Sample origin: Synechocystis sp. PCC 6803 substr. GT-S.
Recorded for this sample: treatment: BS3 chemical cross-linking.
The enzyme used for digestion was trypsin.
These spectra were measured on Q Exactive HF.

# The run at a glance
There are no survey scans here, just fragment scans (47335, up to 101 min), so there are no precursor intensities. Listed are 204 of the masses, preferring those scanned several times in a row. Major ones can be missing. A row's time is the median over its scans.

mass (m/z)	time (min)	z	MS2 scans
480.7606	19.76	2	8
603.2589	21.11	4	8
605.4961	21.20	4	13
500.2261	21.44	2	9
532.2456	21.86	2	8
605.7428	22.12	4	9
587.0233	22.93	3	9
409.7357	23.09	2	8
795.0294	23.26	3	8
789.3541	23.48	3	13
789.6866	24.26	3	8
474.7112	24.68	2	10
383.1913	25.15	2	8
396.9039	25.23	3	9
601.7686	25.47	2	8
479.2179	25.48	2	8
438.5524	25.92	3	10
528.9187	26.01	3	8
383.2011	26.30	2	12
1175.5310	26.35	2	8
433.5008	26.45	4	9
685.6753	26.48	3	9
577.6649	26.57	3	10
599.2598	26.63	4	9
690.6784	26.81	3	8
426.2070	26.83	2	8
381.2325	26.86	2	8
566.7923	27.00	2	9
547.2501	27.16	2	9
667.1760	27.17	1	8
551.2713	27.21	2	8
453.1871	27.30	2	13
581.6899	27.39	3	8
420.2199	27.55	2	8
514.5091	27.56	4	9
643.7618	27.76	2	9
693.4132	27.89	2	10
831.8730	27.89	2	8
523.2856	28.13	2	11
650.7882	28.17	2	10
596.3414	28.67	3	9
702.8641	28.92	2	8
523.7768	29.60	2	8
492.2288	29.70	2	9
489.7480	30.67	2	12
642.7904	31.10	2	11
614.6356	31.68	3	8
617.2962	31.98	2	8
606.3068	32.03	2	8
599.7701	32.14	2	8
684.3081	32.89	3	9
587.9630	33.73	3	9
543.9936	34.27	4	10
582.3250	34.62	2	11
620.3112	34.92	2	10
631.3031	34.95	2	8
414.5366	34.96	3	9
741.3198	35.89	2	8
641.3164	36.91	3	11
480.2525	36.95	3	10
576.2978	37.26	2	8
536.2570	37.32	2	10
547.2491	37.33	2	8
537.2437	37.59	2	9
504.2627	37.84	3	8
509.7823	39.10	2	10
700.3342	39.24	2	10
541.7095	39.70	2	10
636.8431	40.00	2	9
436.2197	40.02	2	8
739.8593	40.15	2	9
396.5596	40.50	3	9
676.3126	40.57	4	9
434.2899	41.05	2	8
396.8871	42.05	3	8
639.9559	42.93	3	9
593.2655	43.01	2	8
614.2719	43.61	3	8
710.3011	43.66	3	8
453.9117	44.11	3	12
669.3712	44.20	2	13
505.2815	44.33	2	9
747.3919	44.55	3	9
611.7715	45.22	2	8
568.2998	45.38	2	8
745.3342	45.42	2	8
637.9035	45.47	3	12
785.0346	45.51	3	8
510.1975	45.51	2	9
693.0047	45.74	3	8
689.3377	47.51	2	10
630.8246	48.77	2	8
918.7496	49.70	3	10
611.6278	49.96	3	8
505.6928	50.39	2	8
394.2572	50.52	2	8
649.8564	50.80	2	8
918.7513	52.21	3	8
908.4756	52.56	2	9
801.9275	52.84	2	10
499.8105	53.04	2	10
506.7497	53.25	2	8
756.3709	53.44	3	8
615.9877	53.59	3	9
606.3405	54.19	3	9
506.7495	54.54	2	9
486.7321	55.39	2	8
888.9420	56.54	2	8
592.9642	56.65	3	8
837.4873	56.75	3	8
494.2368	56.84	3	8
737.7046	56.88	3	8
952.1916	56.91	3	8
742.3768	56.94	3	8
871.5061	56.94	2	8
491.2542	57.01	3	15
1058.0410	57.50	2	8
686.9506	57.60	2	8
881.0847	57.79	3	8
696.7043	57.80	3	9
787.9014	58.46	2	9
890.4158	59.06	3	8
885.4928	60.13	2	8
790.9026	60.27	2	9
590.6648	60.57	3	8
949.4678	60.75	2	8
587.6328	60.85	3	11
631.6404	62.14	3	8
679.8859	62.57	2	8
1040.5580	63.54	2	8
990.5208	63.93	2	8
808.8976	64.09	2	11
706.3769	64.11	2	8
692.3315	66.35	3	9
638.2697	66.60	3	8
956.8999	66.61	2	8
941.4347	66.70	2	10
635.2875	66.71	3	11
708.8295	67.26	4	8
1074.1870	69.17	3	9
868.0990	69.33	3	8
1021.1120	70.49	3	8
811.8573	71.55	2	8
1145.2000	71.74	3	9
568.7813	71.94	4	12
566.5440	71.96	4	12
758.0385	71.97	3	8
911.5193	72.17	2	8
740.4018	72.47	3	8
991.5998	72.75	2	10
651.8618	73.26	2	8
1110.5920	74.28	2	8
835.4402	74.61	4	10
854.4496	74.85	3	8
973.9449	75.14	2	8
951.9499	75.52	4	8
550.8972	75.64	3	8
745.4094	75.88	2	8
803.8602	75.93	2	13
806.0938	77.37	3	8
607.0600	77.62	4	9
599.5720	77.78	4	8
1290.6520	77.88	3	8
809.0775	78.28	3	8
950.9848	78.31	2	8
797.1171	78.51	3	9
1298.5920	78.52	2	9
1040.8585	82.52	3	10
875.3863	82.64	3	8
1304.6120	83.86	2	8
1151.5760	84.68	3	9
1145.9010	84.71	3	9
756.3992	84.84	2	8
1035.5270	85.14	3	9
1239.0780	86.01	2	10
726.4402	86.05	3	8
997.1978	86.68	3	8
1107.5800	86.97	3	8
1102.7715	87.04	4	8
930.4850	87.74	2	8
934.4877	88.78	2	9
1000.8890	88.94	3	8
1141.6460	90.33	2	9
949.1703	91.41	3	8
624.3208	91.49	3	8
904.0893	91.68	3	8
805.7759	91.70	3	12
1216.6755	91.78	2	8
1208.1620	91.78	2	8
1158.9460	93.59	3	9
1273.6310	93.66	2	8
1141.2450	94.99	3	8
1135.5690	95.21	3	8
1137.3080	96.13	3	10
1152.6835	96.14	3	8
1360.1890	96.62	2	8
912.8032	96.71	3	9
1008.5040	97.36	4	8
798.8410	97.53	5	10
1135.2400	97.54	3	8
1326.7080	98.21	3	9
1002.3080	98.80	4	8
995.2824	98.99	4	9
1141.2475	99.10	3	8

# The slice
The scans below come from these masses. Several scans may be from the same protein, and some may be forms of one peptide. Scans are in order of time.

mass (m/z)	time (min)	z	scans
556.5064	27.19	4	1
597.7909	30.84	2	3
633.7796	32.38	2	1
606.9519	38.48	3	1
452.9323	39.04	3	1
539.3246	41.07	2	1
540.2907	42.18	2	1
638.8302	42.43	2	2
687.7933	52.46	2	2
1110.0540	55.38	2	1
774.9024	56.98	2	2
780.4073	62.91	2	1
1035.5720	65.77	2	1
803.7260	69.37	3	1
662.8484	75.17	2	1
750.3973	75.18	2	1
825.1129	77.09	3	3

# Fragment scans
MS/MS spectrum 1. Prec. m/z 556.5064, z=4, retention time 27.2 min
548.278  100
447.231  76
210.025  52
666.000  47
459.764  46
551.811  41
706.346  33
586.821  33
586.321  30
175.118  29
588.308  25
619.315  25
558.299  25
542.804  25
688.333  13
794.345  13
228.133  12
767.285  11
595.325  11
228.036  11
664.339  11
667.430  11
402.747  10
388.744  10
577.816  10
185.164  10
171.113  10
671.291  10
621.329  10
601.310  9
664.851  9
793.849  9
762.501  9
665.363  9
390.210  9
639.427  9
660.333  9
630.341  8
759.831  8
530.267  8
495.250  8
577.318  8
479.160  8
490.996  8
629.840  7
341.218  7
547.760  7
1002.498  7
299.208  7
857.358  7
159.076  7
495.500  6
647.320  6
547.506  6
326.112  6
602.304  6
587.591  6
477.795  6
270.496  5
Assignment: unassigned

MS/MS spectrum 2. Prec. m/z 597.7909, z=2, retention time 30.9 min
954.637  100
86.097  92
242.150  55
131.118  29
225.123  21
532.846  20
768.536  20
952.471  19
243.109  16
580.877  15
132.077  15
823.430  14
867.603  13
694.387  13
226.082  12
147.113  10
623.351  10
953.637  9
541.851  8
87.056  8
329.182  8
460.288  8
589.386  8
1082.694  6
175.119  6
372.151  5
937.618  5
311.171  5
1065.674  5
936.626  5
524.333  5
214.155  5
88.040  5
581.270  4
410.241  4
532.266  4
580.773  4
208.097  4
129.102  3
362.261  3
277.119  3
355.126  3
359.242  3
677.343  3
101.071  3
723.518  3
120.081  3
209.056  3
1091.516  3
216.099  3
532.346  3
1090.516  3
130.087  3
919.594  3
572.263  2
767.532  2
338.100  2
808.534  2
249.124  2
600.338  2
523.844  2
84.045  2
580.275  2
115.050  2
Assignment: NQEEAYTAIR (high)
From: Carboxyl-terminal-processing protease (prc, P73458)
Fragment annotation:
84.045  imm. E-H2O
86.097  imm. L/I
87.056  a1
101.071  imm. Q
175.119  y1
226.082  b2-NH3
243.109  b2
355.126  b3-NH3
359.242  y3
372.151  b3
460.288  y4
623.351  y5
694.387  y6
823.430  y7
952.471  y8

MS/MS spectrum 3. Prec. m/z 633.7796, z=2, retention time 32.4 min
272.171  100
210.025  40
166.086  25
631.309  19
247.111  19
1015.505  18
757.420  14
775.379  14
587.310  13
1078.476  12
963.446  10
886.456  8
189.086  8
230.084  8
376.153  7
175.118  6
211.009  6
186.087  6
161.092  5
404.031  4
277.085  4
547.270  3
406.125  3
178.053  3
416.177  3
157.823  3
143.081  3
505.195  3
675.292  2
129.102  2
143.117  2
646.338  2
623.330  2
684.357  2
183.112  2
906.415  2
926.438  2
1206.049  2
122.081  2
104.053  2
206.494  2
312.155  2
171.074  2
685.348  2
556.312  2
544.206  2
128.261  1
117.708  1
Assignment: STDGMEVDDAVK (fairly high)
From: Carboxyl-terminal-processing protease (prc, P73458)
Fragment annotation:
104.053  imm. M
129.102  y1-H2O
161.092  a2
171.074  b2-H2O
189.086  b2
547.270  y5
646.338  y6
775.379  y7
906.415  y8
963.446  y9
1078.476  y10

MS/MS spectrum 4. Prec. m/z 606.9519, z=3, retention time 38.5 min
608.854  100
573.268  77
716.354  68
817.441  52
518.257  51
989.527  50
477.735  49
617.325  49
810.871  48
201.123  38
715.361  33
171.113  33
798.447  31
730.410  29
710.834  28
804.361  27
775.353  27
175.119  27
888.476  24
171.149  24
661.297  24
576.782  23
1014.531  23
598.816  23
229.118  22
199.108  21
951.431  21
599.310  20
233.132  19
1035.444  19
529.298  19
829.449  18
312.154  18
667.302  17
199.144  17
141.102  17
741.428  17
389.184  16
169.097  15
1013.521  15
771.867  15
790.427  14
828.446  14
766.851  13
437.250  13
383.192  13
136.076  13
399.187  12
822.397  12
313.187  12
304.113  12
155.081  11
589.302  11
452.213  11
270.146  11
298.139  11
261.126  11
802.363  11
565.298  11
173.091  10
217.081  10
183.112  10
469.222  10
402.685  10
Assignment: TPAEVNQQFHDDYVR (high)
From: phosphoglycerate mutase (2,3-diphosphoglycerate-dependent) (sll0395, Q55734)
Fragment annotation:
136.076  imm. Y
171.113  a2
175.119  y1
199.108  b2
270.146  b3
298.139  int(PAE)
399.187  b4
402.685  y6 2+
437.250  y3
573.268  y14 3+
576.782  b10 2+
661.297  y10 2+
667.302  y5
710.834  y11 2+
775.353  y12 2+
802.363  y13-NH3 2+
804.361  y6
810.871  y13 2+
951.431  y7

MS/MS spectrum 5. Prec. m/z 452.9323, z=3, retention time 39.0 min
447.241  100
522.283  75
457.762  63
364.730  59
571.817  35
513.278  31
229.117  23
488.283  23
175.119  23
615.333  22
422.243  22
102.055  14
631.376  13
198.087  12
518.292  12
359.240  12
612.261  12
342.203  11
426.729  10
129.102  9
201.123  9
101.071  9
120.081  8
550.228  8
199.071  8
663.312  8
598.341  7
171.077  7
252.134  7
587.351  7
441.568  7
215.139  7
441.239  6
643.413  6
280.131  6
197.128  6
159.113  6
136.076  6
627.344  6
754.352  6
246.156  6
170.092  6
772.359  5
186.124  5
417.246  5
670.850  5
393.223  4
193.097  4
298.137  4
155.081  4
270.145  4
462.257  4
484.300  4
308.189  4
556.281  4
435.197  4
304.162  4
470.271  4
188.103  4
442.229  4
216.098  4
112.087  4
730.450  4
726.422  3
Assignment: GKPGTSVVLTIER (fairly high)
From: Carboxyl-terminal-processing protease (prc, P73458)
Fragment annotation:
102.055  imm. E
112.087  imm. R-NH3
175.119  y1
186.124  b2
304.162  y2
417.246  y3
518.292  y4
627.344  b7
631.376  y5
726.422  b8
730.450  y6

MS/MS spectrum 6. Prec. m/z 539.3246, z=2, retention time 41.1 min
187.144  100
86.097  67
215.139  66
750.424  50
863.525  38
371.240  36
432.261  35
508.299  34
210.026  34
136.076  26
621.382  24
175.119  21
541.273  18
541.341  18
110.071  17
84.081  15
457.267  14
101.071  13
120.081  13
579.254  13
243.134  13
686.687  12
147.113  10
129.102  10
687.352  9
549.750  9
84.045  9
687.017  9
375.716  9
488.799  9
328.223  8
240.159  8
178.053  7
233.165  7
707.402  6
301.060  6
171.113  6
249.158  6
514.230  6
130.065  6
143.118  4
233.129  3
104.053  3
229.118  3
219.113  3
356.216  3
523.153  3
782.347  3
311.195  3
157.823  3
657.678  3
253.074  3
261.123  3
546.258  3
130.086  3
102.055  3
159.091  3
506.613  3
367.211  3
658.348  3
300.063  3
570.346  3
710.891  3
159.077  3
Assignment: TLIEIHPVR (high)
From: Carboxyl-terminal-processing protease (prc, P73458)
Fragment annotation:
84.045  imm. E-H2O
86.097  imm. L/I
102.055  imm. E
110.071  imm. H
175.119  y1
187.144  a2
215.139  b2
243.134  int(IE)
311.195  y5 2+
328.223  b3
356.216  int(LIE)
371.240  y3
375.716  y6 2+
432.261  y7 2+
457.267  b4
488.799  y8 2+
508.299  y4
570.346  b5
621.382  y5
707.402  b6
750.424  y6

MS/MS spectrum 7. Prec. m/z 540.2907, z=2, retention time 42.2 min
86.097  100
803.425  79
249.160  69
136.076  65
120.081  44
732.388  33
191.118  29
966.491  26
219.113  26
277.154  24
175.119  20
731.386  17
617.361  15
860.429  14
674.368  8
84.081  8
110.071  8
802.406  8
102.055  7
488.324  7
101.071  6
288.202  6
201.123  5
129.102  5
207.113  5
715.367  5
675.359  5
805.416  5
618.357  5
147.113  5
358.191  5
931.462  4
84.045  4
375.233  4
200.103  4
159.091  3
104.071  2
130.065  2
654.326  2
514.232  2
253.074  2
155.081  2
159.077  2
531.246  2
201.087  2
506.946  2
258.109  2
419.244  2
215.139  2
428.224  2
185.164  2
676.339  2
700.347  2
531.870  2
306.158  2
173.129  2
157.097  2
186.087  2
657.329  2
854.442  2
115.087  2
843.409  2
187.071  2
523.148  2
Assignment: IYADELTVR (high)
From: Slr0031 protein (slr0031, Q55449)
Fragment annotation:
84.045  imm. E-H2O
86.097  imm. L/I
102.055  imm. E
136.076  imm. Y
159.077  int(AD-CO)
173.129  int(TV-CO)
175.119  y1
187.071  int(AD)
201.123  int(TV)
215.139  int(LT)
249.160  a2
277.154  b2
375.233  y3
617.361  y5
715.367  y6-NH3
732.388  y6
803.425  y7
966.491  y8

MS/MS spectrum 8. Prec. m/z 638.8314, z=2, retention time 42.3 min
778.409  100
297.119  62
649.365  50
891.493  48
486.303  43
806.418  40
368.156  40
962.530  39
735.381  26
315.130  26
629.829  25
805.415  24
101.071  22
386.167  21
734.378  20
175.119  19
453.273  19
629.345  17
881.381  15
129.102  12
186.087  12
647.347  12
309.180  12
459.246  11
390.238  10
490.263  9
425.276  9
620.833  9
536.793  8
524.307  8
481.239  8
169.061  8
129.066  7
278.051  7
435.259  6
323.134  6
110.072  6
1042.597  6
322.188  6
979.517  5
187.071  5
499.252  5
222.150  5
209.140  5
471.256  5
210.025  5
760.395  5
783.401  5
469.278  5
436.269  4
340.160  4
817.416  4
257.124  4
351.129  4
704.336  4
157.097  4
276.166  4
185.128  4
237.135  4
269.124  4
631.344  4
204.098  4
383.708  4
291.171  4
Assignment: EGQAIEYPLTR (high)
From: Carboxyl-terminal-processing protease (prc, P73458)
Fragment annotation:
101.071  imm. Q
169.061  b2-H2O
175.119  y1
185.128  int(AI)
186.087  int(GQ)
187.071  b2
257.124  int(GQA)
276.166  y2
297.119  b3-H2O
315.130  b3
368.156  b4-H2O
386.167  b4
469.278  y4-NH3
471.256  a5
481.239  b5-H2O
486.303  y4
499.252  b5
536.793  y9-H2O 2+
629.829  p-H2O 2+
649.365  y5
760.395  y6-H2O
778.409  y6
891.493  y7
962.530  y8

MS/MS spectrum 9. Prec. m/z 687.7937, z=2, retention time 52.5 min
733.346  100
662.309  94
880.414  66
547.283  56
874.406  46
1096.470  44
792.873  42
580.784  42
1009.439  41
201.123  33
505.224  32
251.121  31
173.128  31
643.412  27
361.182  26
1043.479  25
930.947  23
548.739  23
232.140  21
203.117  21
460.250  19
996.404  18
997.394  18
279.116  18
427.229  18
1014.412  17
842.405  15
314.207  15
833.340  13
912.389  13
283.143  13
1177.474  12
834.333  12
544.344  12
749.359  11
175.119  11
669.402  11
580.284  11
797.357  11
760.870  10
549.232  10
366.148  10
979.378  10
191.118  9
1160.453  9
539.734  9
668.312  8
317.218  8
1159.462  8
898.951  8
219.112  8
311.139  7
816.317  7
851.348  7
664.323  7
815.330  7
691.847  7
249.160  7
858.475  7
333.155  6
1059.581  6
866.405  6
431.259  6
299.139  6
Assignment: FMSPDEFQSMR (high)
From: Carboxyl-terminal-processing protease (prc, P73458)
Fragment annotation:
175.119  y1
251.121  a2
279.116  b2
366.148  b3
505.224  y8 2+
539.734  y9-H2O 2+
548.739  y9 2+
668.312  y5
797.357  y6
912.389  y7
1009.439  y8
1096.470  y9
Apparently also in the isolation window: FGQTENSSYYFADSVEGR (3+), giving y2 232.140, b3 333.155, y3 361.182, y4 460.250, y5 547.283, y6 662.309, y7 733.346, b8 851.348, y8 880.414, b9 1014.412, y9 1043.479, b10 1177.474

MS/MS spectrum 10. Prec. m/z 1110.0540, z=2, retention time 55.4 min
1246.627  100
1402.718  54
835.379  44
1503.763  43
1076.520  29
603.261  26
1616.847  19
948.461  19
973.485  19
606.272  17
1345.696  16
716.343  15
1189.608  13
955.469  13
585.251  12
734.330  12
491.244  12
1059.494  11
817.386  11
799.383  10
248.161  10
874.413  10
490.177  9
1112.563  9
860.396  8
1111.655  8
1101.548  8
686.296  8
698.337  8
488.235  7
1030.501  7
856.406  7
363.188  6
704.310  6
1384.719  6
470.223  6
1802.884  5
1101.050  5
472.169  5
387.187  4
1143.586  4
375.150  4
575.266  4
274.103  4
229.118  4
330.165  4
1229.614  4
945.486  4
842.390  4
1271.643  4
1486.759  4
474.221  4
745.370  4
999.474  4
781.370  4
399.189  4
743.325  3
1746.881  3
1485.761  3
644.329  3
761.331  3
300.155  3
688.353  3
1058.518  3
Assignment: IDTSGELTGVGIQITQDQDTK (high)
From: Carboxyl-terminal-processing protease (prc, P73458)
Fragment annotation:
229.118  b2
248.161  y2
274.103  int(SGE)
300.155  int(GEL)
330.165  b3
363.188  y3
375.150  int(TSGE)
387.187  int(SGEL)
399.189  b4-H2O
474.221  b5
491.244  y4
575.266  a6
585.251  b6-H2O
603.261  b6
606.272  y5
688.353  a7
698.337  b7-H2O
716.343  b7
734.330  y6
799.383  b8-H2O
817.386  b8
835.379  y7
856.406  b9-H2O
874.413  b9
945.486  y18 2+
948.461  y8
955.469  b10-H2O
973.485  b10
1030.501  b11
1058.518  y9-H2O
1059.494  y9-NH3
1076.520  y9
1101.050  p-H2O 2+
1101.548  p-NH3 2+
1143.586  b12
1189.608  y10
1229.614  y11-NH3
1246.627  y11
1271.643  b13
1345.696  y12
1384.719  b14
1402.718  y13
1485.761  b15
1486.759  b15 isotope
1503.763  y14
1616.847  y15

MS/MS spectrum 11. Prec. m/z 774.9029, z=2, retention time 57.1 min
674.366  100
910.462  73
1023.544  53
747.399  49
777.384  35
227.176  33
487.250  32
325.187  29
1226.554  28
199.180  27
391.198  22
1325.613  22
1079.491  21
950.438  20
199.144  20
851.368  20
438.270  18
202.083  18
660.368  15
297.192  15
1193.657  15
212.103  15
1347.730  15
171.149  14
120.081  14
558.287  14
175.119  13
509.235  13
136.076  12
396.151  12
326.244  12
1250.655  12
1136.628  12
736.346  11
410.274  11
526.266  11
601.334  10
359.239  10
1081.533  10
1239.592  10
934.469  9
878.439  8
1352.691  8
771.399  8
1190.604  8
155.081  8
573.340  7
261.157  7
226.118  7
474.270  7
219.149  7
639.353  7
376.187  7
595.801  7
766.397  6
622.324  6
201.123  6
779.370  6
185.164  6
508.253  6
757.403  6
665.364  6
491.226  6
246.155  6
Assignment: SNPGGLLYSSVDIAR (high)
From: Carboxyl-terminal-processing protease (prc, P73458)
Fragment annotation:
136.076  imm. Y
155.081  int(PG)
175.119  y1
199.180  int(LL-CO)
202.083  b2
212.103  int(NP)
227.176  int(LL)
246.155  y2
325.187  int(PGGL)
359.239  y3
396.151  b5-NH3
438.270  int(PGGLL)
474.270  y4
508.253  b6-H2O
509.235  b6-NH3
526.266  b6
573.340  y5
601.334  int(PGGLLY)
622.324  b7-NH3
639.353  b7
660.368  y6
665.364  y13-H2O 2+
674.366  y13 2+
747.399  y7
766.397  p-NH3 2+
910.462  y8
1023.544  y9
1136.628  y10
1193.657  y11
1250.655  y12
1347.730  y13

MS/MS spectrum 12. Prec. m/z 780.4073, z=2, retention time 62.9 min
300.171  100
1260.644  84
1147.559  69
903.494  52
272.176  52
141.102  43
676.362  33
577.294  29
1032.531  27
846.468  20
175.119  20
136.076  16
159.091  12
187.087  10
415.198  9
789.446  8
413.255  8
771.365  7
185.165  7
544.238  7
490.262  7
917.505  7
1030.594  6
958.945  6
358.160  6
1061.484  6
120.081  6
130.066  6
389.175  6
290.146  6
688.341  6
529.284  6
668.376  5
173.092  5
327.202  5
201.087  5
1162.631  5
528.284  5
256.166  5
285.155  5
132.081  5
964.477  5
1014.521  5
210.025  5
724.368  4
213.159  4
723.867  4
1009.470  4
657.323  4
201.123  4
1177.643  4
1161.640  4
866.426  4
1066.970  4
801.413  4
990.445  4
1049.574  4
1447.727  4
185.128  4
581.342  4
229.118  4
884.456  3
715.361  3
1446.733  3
Assignment: IWLDEGGIVSTVDR (high)
From: Carboxyl-terminal-processing protease (prc, P73458)
Fragment annotation:
159.091  imm. W
175.119  y1
185.165  int(IV-CO)
201.123  int(TV)
213.159  int(IV)
229.118  int(LD)
272.176  a2
290.146  y2
300.171  b2
327.202  int(GGIV)
358.160  int(LDE)
413.255  b3
415.198  int(WLD)
490.262  y4
528.284  b4
544.238  int(WLDE)
577.294  y5
657.323  b5
676.362  y6
723.867  y13 2+
724.368  y13 2+ isotope
771.365  b7
789.446  y7
846.468  y8
884.456  b8
903.494  y9
1014.521  y10-H2O
1032.531  y10
1147.559  y11
1260.644  y12
1446.733  y13
1447.727  y13 isotope

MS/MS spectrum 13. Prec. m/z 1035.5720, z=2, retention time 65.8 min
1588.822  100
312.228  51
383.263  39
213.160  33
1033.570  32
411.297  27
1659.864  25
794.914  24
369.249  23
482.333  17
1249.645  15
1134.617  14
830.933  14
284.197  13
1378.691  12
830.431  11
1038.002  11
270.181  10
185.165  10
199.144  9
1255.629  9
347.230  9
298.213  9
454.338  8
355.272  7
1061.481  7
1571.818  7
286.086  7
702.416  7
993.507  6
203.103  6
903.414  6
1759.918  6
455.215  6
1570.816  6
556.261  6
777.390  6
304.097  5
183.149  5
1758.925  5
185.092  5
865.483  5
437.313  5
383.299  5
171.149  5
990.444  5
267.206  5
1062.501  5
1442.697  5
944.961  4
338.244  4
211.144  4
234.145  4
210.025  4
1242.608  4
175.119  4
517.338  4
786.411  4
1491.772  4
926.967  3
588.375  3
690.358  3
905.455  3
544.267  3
Assignment: IVVVAPIEDTPAYNAGILSK (fairly high)
From: Carboxyl-terminal-processing protease (prc, P73458)
Fragment annotation:
171.149  int(VV-CO)
183.149  int(PI-CO)
185.165  a2
199.144  int(VV)
211.144  int(PI)
213.160  b2
234.145  y2
270.181  int(VVA)
284.197  int(GIL)
298.213  int(VVV)
312.228  b3
347.230  y3
369.249  int(VVVA)
411.297  b4
454.338  a5
455.215  int(PIED)
482.333  b5
517.338  y5
556.261  int(PIEDT)
588.375  y6
702.416  y7
786.411  y15-NH3 2+
794.914  y15 2+
830.431  y16 2+
830.933  y16 2+ isotope
865.483  y8
1033.570  y10
1134.617  y11
1249.645  y12
1378.691  y13
1491.772  y14
1570.816  y15-H2O
1571.818  y15-NH3
1588.822  y15
1659.864  y16
1758.925  y17
1759.918  y17 isotope

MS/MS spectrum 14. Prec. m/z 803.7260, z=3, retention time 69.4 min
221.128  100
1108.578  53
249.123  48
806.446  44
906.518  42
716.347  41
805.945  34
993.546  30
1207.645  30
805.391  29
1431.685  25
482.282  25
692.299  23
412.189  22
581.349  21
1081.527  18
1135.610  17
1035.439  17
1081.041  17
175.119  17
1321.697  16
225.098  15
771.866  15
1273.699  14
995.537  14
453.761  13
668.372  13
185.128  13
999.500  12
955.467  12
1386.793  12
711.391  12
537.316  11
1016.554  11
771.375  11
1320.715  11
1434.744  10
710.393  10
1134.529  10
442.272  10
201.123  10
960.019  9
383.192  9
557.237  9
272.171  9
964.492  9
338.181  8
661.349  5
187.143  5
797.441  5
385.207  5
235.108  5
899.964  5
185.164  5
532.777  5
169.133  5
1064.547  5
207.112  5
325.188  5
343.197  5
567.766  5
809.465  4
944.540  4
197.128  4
Assignment: TFYAQDFDTLVDSPVEVGIHR (high)
From: Slr0031 protein (slr0031, Q55449)
Fragment annotation:
169.133  int(PV-CO)
175.119  y1
197.128  int(PV)
207.112  int(YA-CO)
221.128  a2
235.108  int(YA)
249.123  b2
385.207  int(VEVG)
412.189  b3
453.761  y8 2+
482.282  y4
581.349  y5
710.393  y6
711.391  y13 2+
809.465  y7
899.964  y16 2+
906.518  y8
955.467  y17-NH3 2+
993.546  y9
999.500  y18 2+
1081.041  y19 2+
1108.578  y10
1207.645  y11
1320.715  y12

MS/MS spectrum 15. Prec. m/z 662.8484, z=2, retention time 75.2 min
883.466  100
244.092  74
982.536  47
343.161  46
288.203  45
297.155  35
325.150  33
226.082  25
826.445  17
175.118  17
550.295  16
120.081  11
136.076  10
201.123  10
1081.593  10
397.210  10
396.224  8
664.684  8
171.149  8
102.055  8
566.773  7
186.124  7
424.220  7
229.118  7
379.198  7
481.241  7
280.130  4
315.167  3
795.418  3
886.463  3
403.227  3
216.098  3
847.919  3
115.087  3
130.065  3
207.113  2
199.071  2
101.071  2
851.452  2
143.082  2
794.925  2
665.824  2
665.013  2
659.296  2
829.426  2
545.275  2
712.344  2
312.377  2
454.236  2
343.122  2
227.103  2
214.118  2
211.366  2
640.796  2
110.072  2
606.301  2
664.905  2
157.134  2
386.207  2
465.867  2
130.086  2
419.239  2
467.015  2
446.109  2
Assignment: ENVVGYIFDLR (high)
From: Carboxyl-terminal-processing protease (prc, P73458)
Fragment annotation:
102.055  a1
120.081  imm. F
136.076  imm. Y
175.118  y1
186.124  int(NV-CO)
201.123  int(DL-CO)
214.118  int(NV)
216.098  a2
226.082  b2-H2O
229.118  int(DL)
244.092  b2
288.203  y2
315.167  a3
325.150  b3-H2O
343.161  b3
386.207  y3-NH3
403.227  y3
424.220  b4-H2O
481.241  b5-H2O
550.295  y4
826.445  y6
883.466  y7
982.536  y8
1081.593  y9

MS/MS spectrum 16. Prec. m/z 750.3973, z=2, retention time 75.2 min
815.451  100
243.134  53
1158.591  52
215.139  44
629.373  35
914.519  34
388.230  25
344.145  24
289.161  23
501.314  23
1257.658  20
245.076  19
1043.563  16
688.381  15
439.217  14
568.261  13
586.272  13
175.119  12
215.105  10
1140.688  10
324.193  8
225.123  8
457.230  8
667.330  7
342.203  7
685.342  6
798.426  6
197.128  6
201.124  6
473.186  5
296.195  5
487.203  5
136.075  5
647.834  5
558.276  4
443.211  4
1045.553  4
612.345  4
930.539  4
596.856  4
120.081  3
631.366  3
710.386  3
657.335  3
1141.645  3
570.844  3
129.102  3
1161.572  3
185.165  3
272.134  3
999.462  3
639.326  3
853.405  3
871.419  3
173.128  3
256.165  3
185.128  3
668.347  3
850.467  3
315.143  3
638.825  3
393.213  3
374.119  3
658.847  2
Assignment: ELVDEVWQIVNR (high)
From: Carboxyl-terminal-processing protease (prc, P73458)
Fragment annotation:
175.119  y1
215.105  int(VD)
215.139  a2
225.123  b2-H2O
243.134  b2
245.076  int(DE)
272.134  y2-NH3
289.161  y2
315.143  int(WQ)
324.193  b3-H2O
342.203  b3
344.145  int(VDE)
388.230  y3
439.217  b4-H2O
443.211  int(VDEV)
457.230  b4
501.314  y4
558.276  a5
568.261  b5-H2O
586.272  b5
612.345  y5-NH3
629.373  y5
667.330  b6-H2O
685.342  b6
798.426  y6-NH3
815.451  y6
853.405  b7-H2O
871.419  b7
914.519  y7
1043.563  y8
1158.591  y9
1257.658  y10

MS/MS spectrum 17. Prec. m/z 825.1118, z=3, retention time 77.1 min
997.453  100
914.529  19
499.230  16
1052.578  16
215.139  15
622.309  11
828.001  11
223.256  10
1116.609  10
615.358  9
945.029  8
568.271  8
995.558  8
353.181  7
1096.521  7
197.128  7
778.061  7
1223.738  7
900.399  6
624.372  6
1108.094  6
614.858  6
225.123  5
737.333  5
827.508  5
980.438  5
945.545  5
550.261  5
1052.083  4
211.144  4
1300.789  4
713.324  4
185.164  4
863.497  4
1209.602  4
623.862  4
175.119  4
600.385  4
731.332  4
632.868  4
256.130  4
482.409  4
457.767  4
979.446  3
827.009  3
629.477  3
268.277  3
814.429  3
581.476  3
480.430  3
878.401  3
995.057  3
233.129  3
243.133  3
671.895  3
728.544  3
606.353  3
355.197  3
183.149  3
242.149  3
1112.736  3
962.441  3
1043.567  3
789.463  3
Assignment: no peptide assigned

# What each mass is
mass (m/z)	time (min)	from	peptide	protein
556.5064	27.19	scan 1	unassigned	-
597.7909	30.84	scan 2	NQEEAYTAIR	prc
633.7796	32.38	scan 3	STDGMEVDDAVK	prc
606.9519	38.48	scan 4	TPAEVNQQFHDDYVR	phosphoglycerate mutase (2,3-diphosphoglycerate-dependent) (Q55734)
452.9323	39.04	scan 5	GKPGTSVVLTIER	prc
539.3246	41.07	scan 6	TLIEIHPVR	prc
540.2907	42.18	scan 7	IYADELTVR	Slr0031 protein (Q55449)
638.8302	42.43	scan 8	EGQAIEYPLTR	prc
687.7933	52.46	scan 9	FMSPDEFQSMR	prc
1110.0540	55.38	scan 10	IDTSGELTGVGIQITQDQDTK	prc
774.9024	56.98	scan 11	SNPGGLLYSSVDIAR	prc
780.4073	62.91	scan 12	IWLDEGGIVSTVDR	prc
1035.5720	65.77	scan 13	IVVVAPIEDTPAYNAGILSK	prc
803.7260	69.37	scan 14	TFYAQDFDTLVDSPVEVGIHR	Slr0031 protein (Q55449)
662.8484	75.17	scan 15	ENVVGYIFDLR	prc
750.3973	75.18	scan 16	ELVDEVWQIVNR	prc
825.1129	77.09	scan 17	unassigned	-

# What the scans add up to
- Scans 2, 3, 5, 6, 8, 9, 10, 11, 12, 13, 15 and 16: 12 peptides of Carboxyl-terminal-processing protease (prc, P73458). These scans cover residues 42-53, 79-88, 101-132, 134-153, 163-174, 178-210 and 247-286 of its 423 residues.
- Scans 7 and 14: 2 peptides of Slr0031 protein (slr0031, Q55449). These scans cover residues 97-105 and 163-183 of its 584 residues.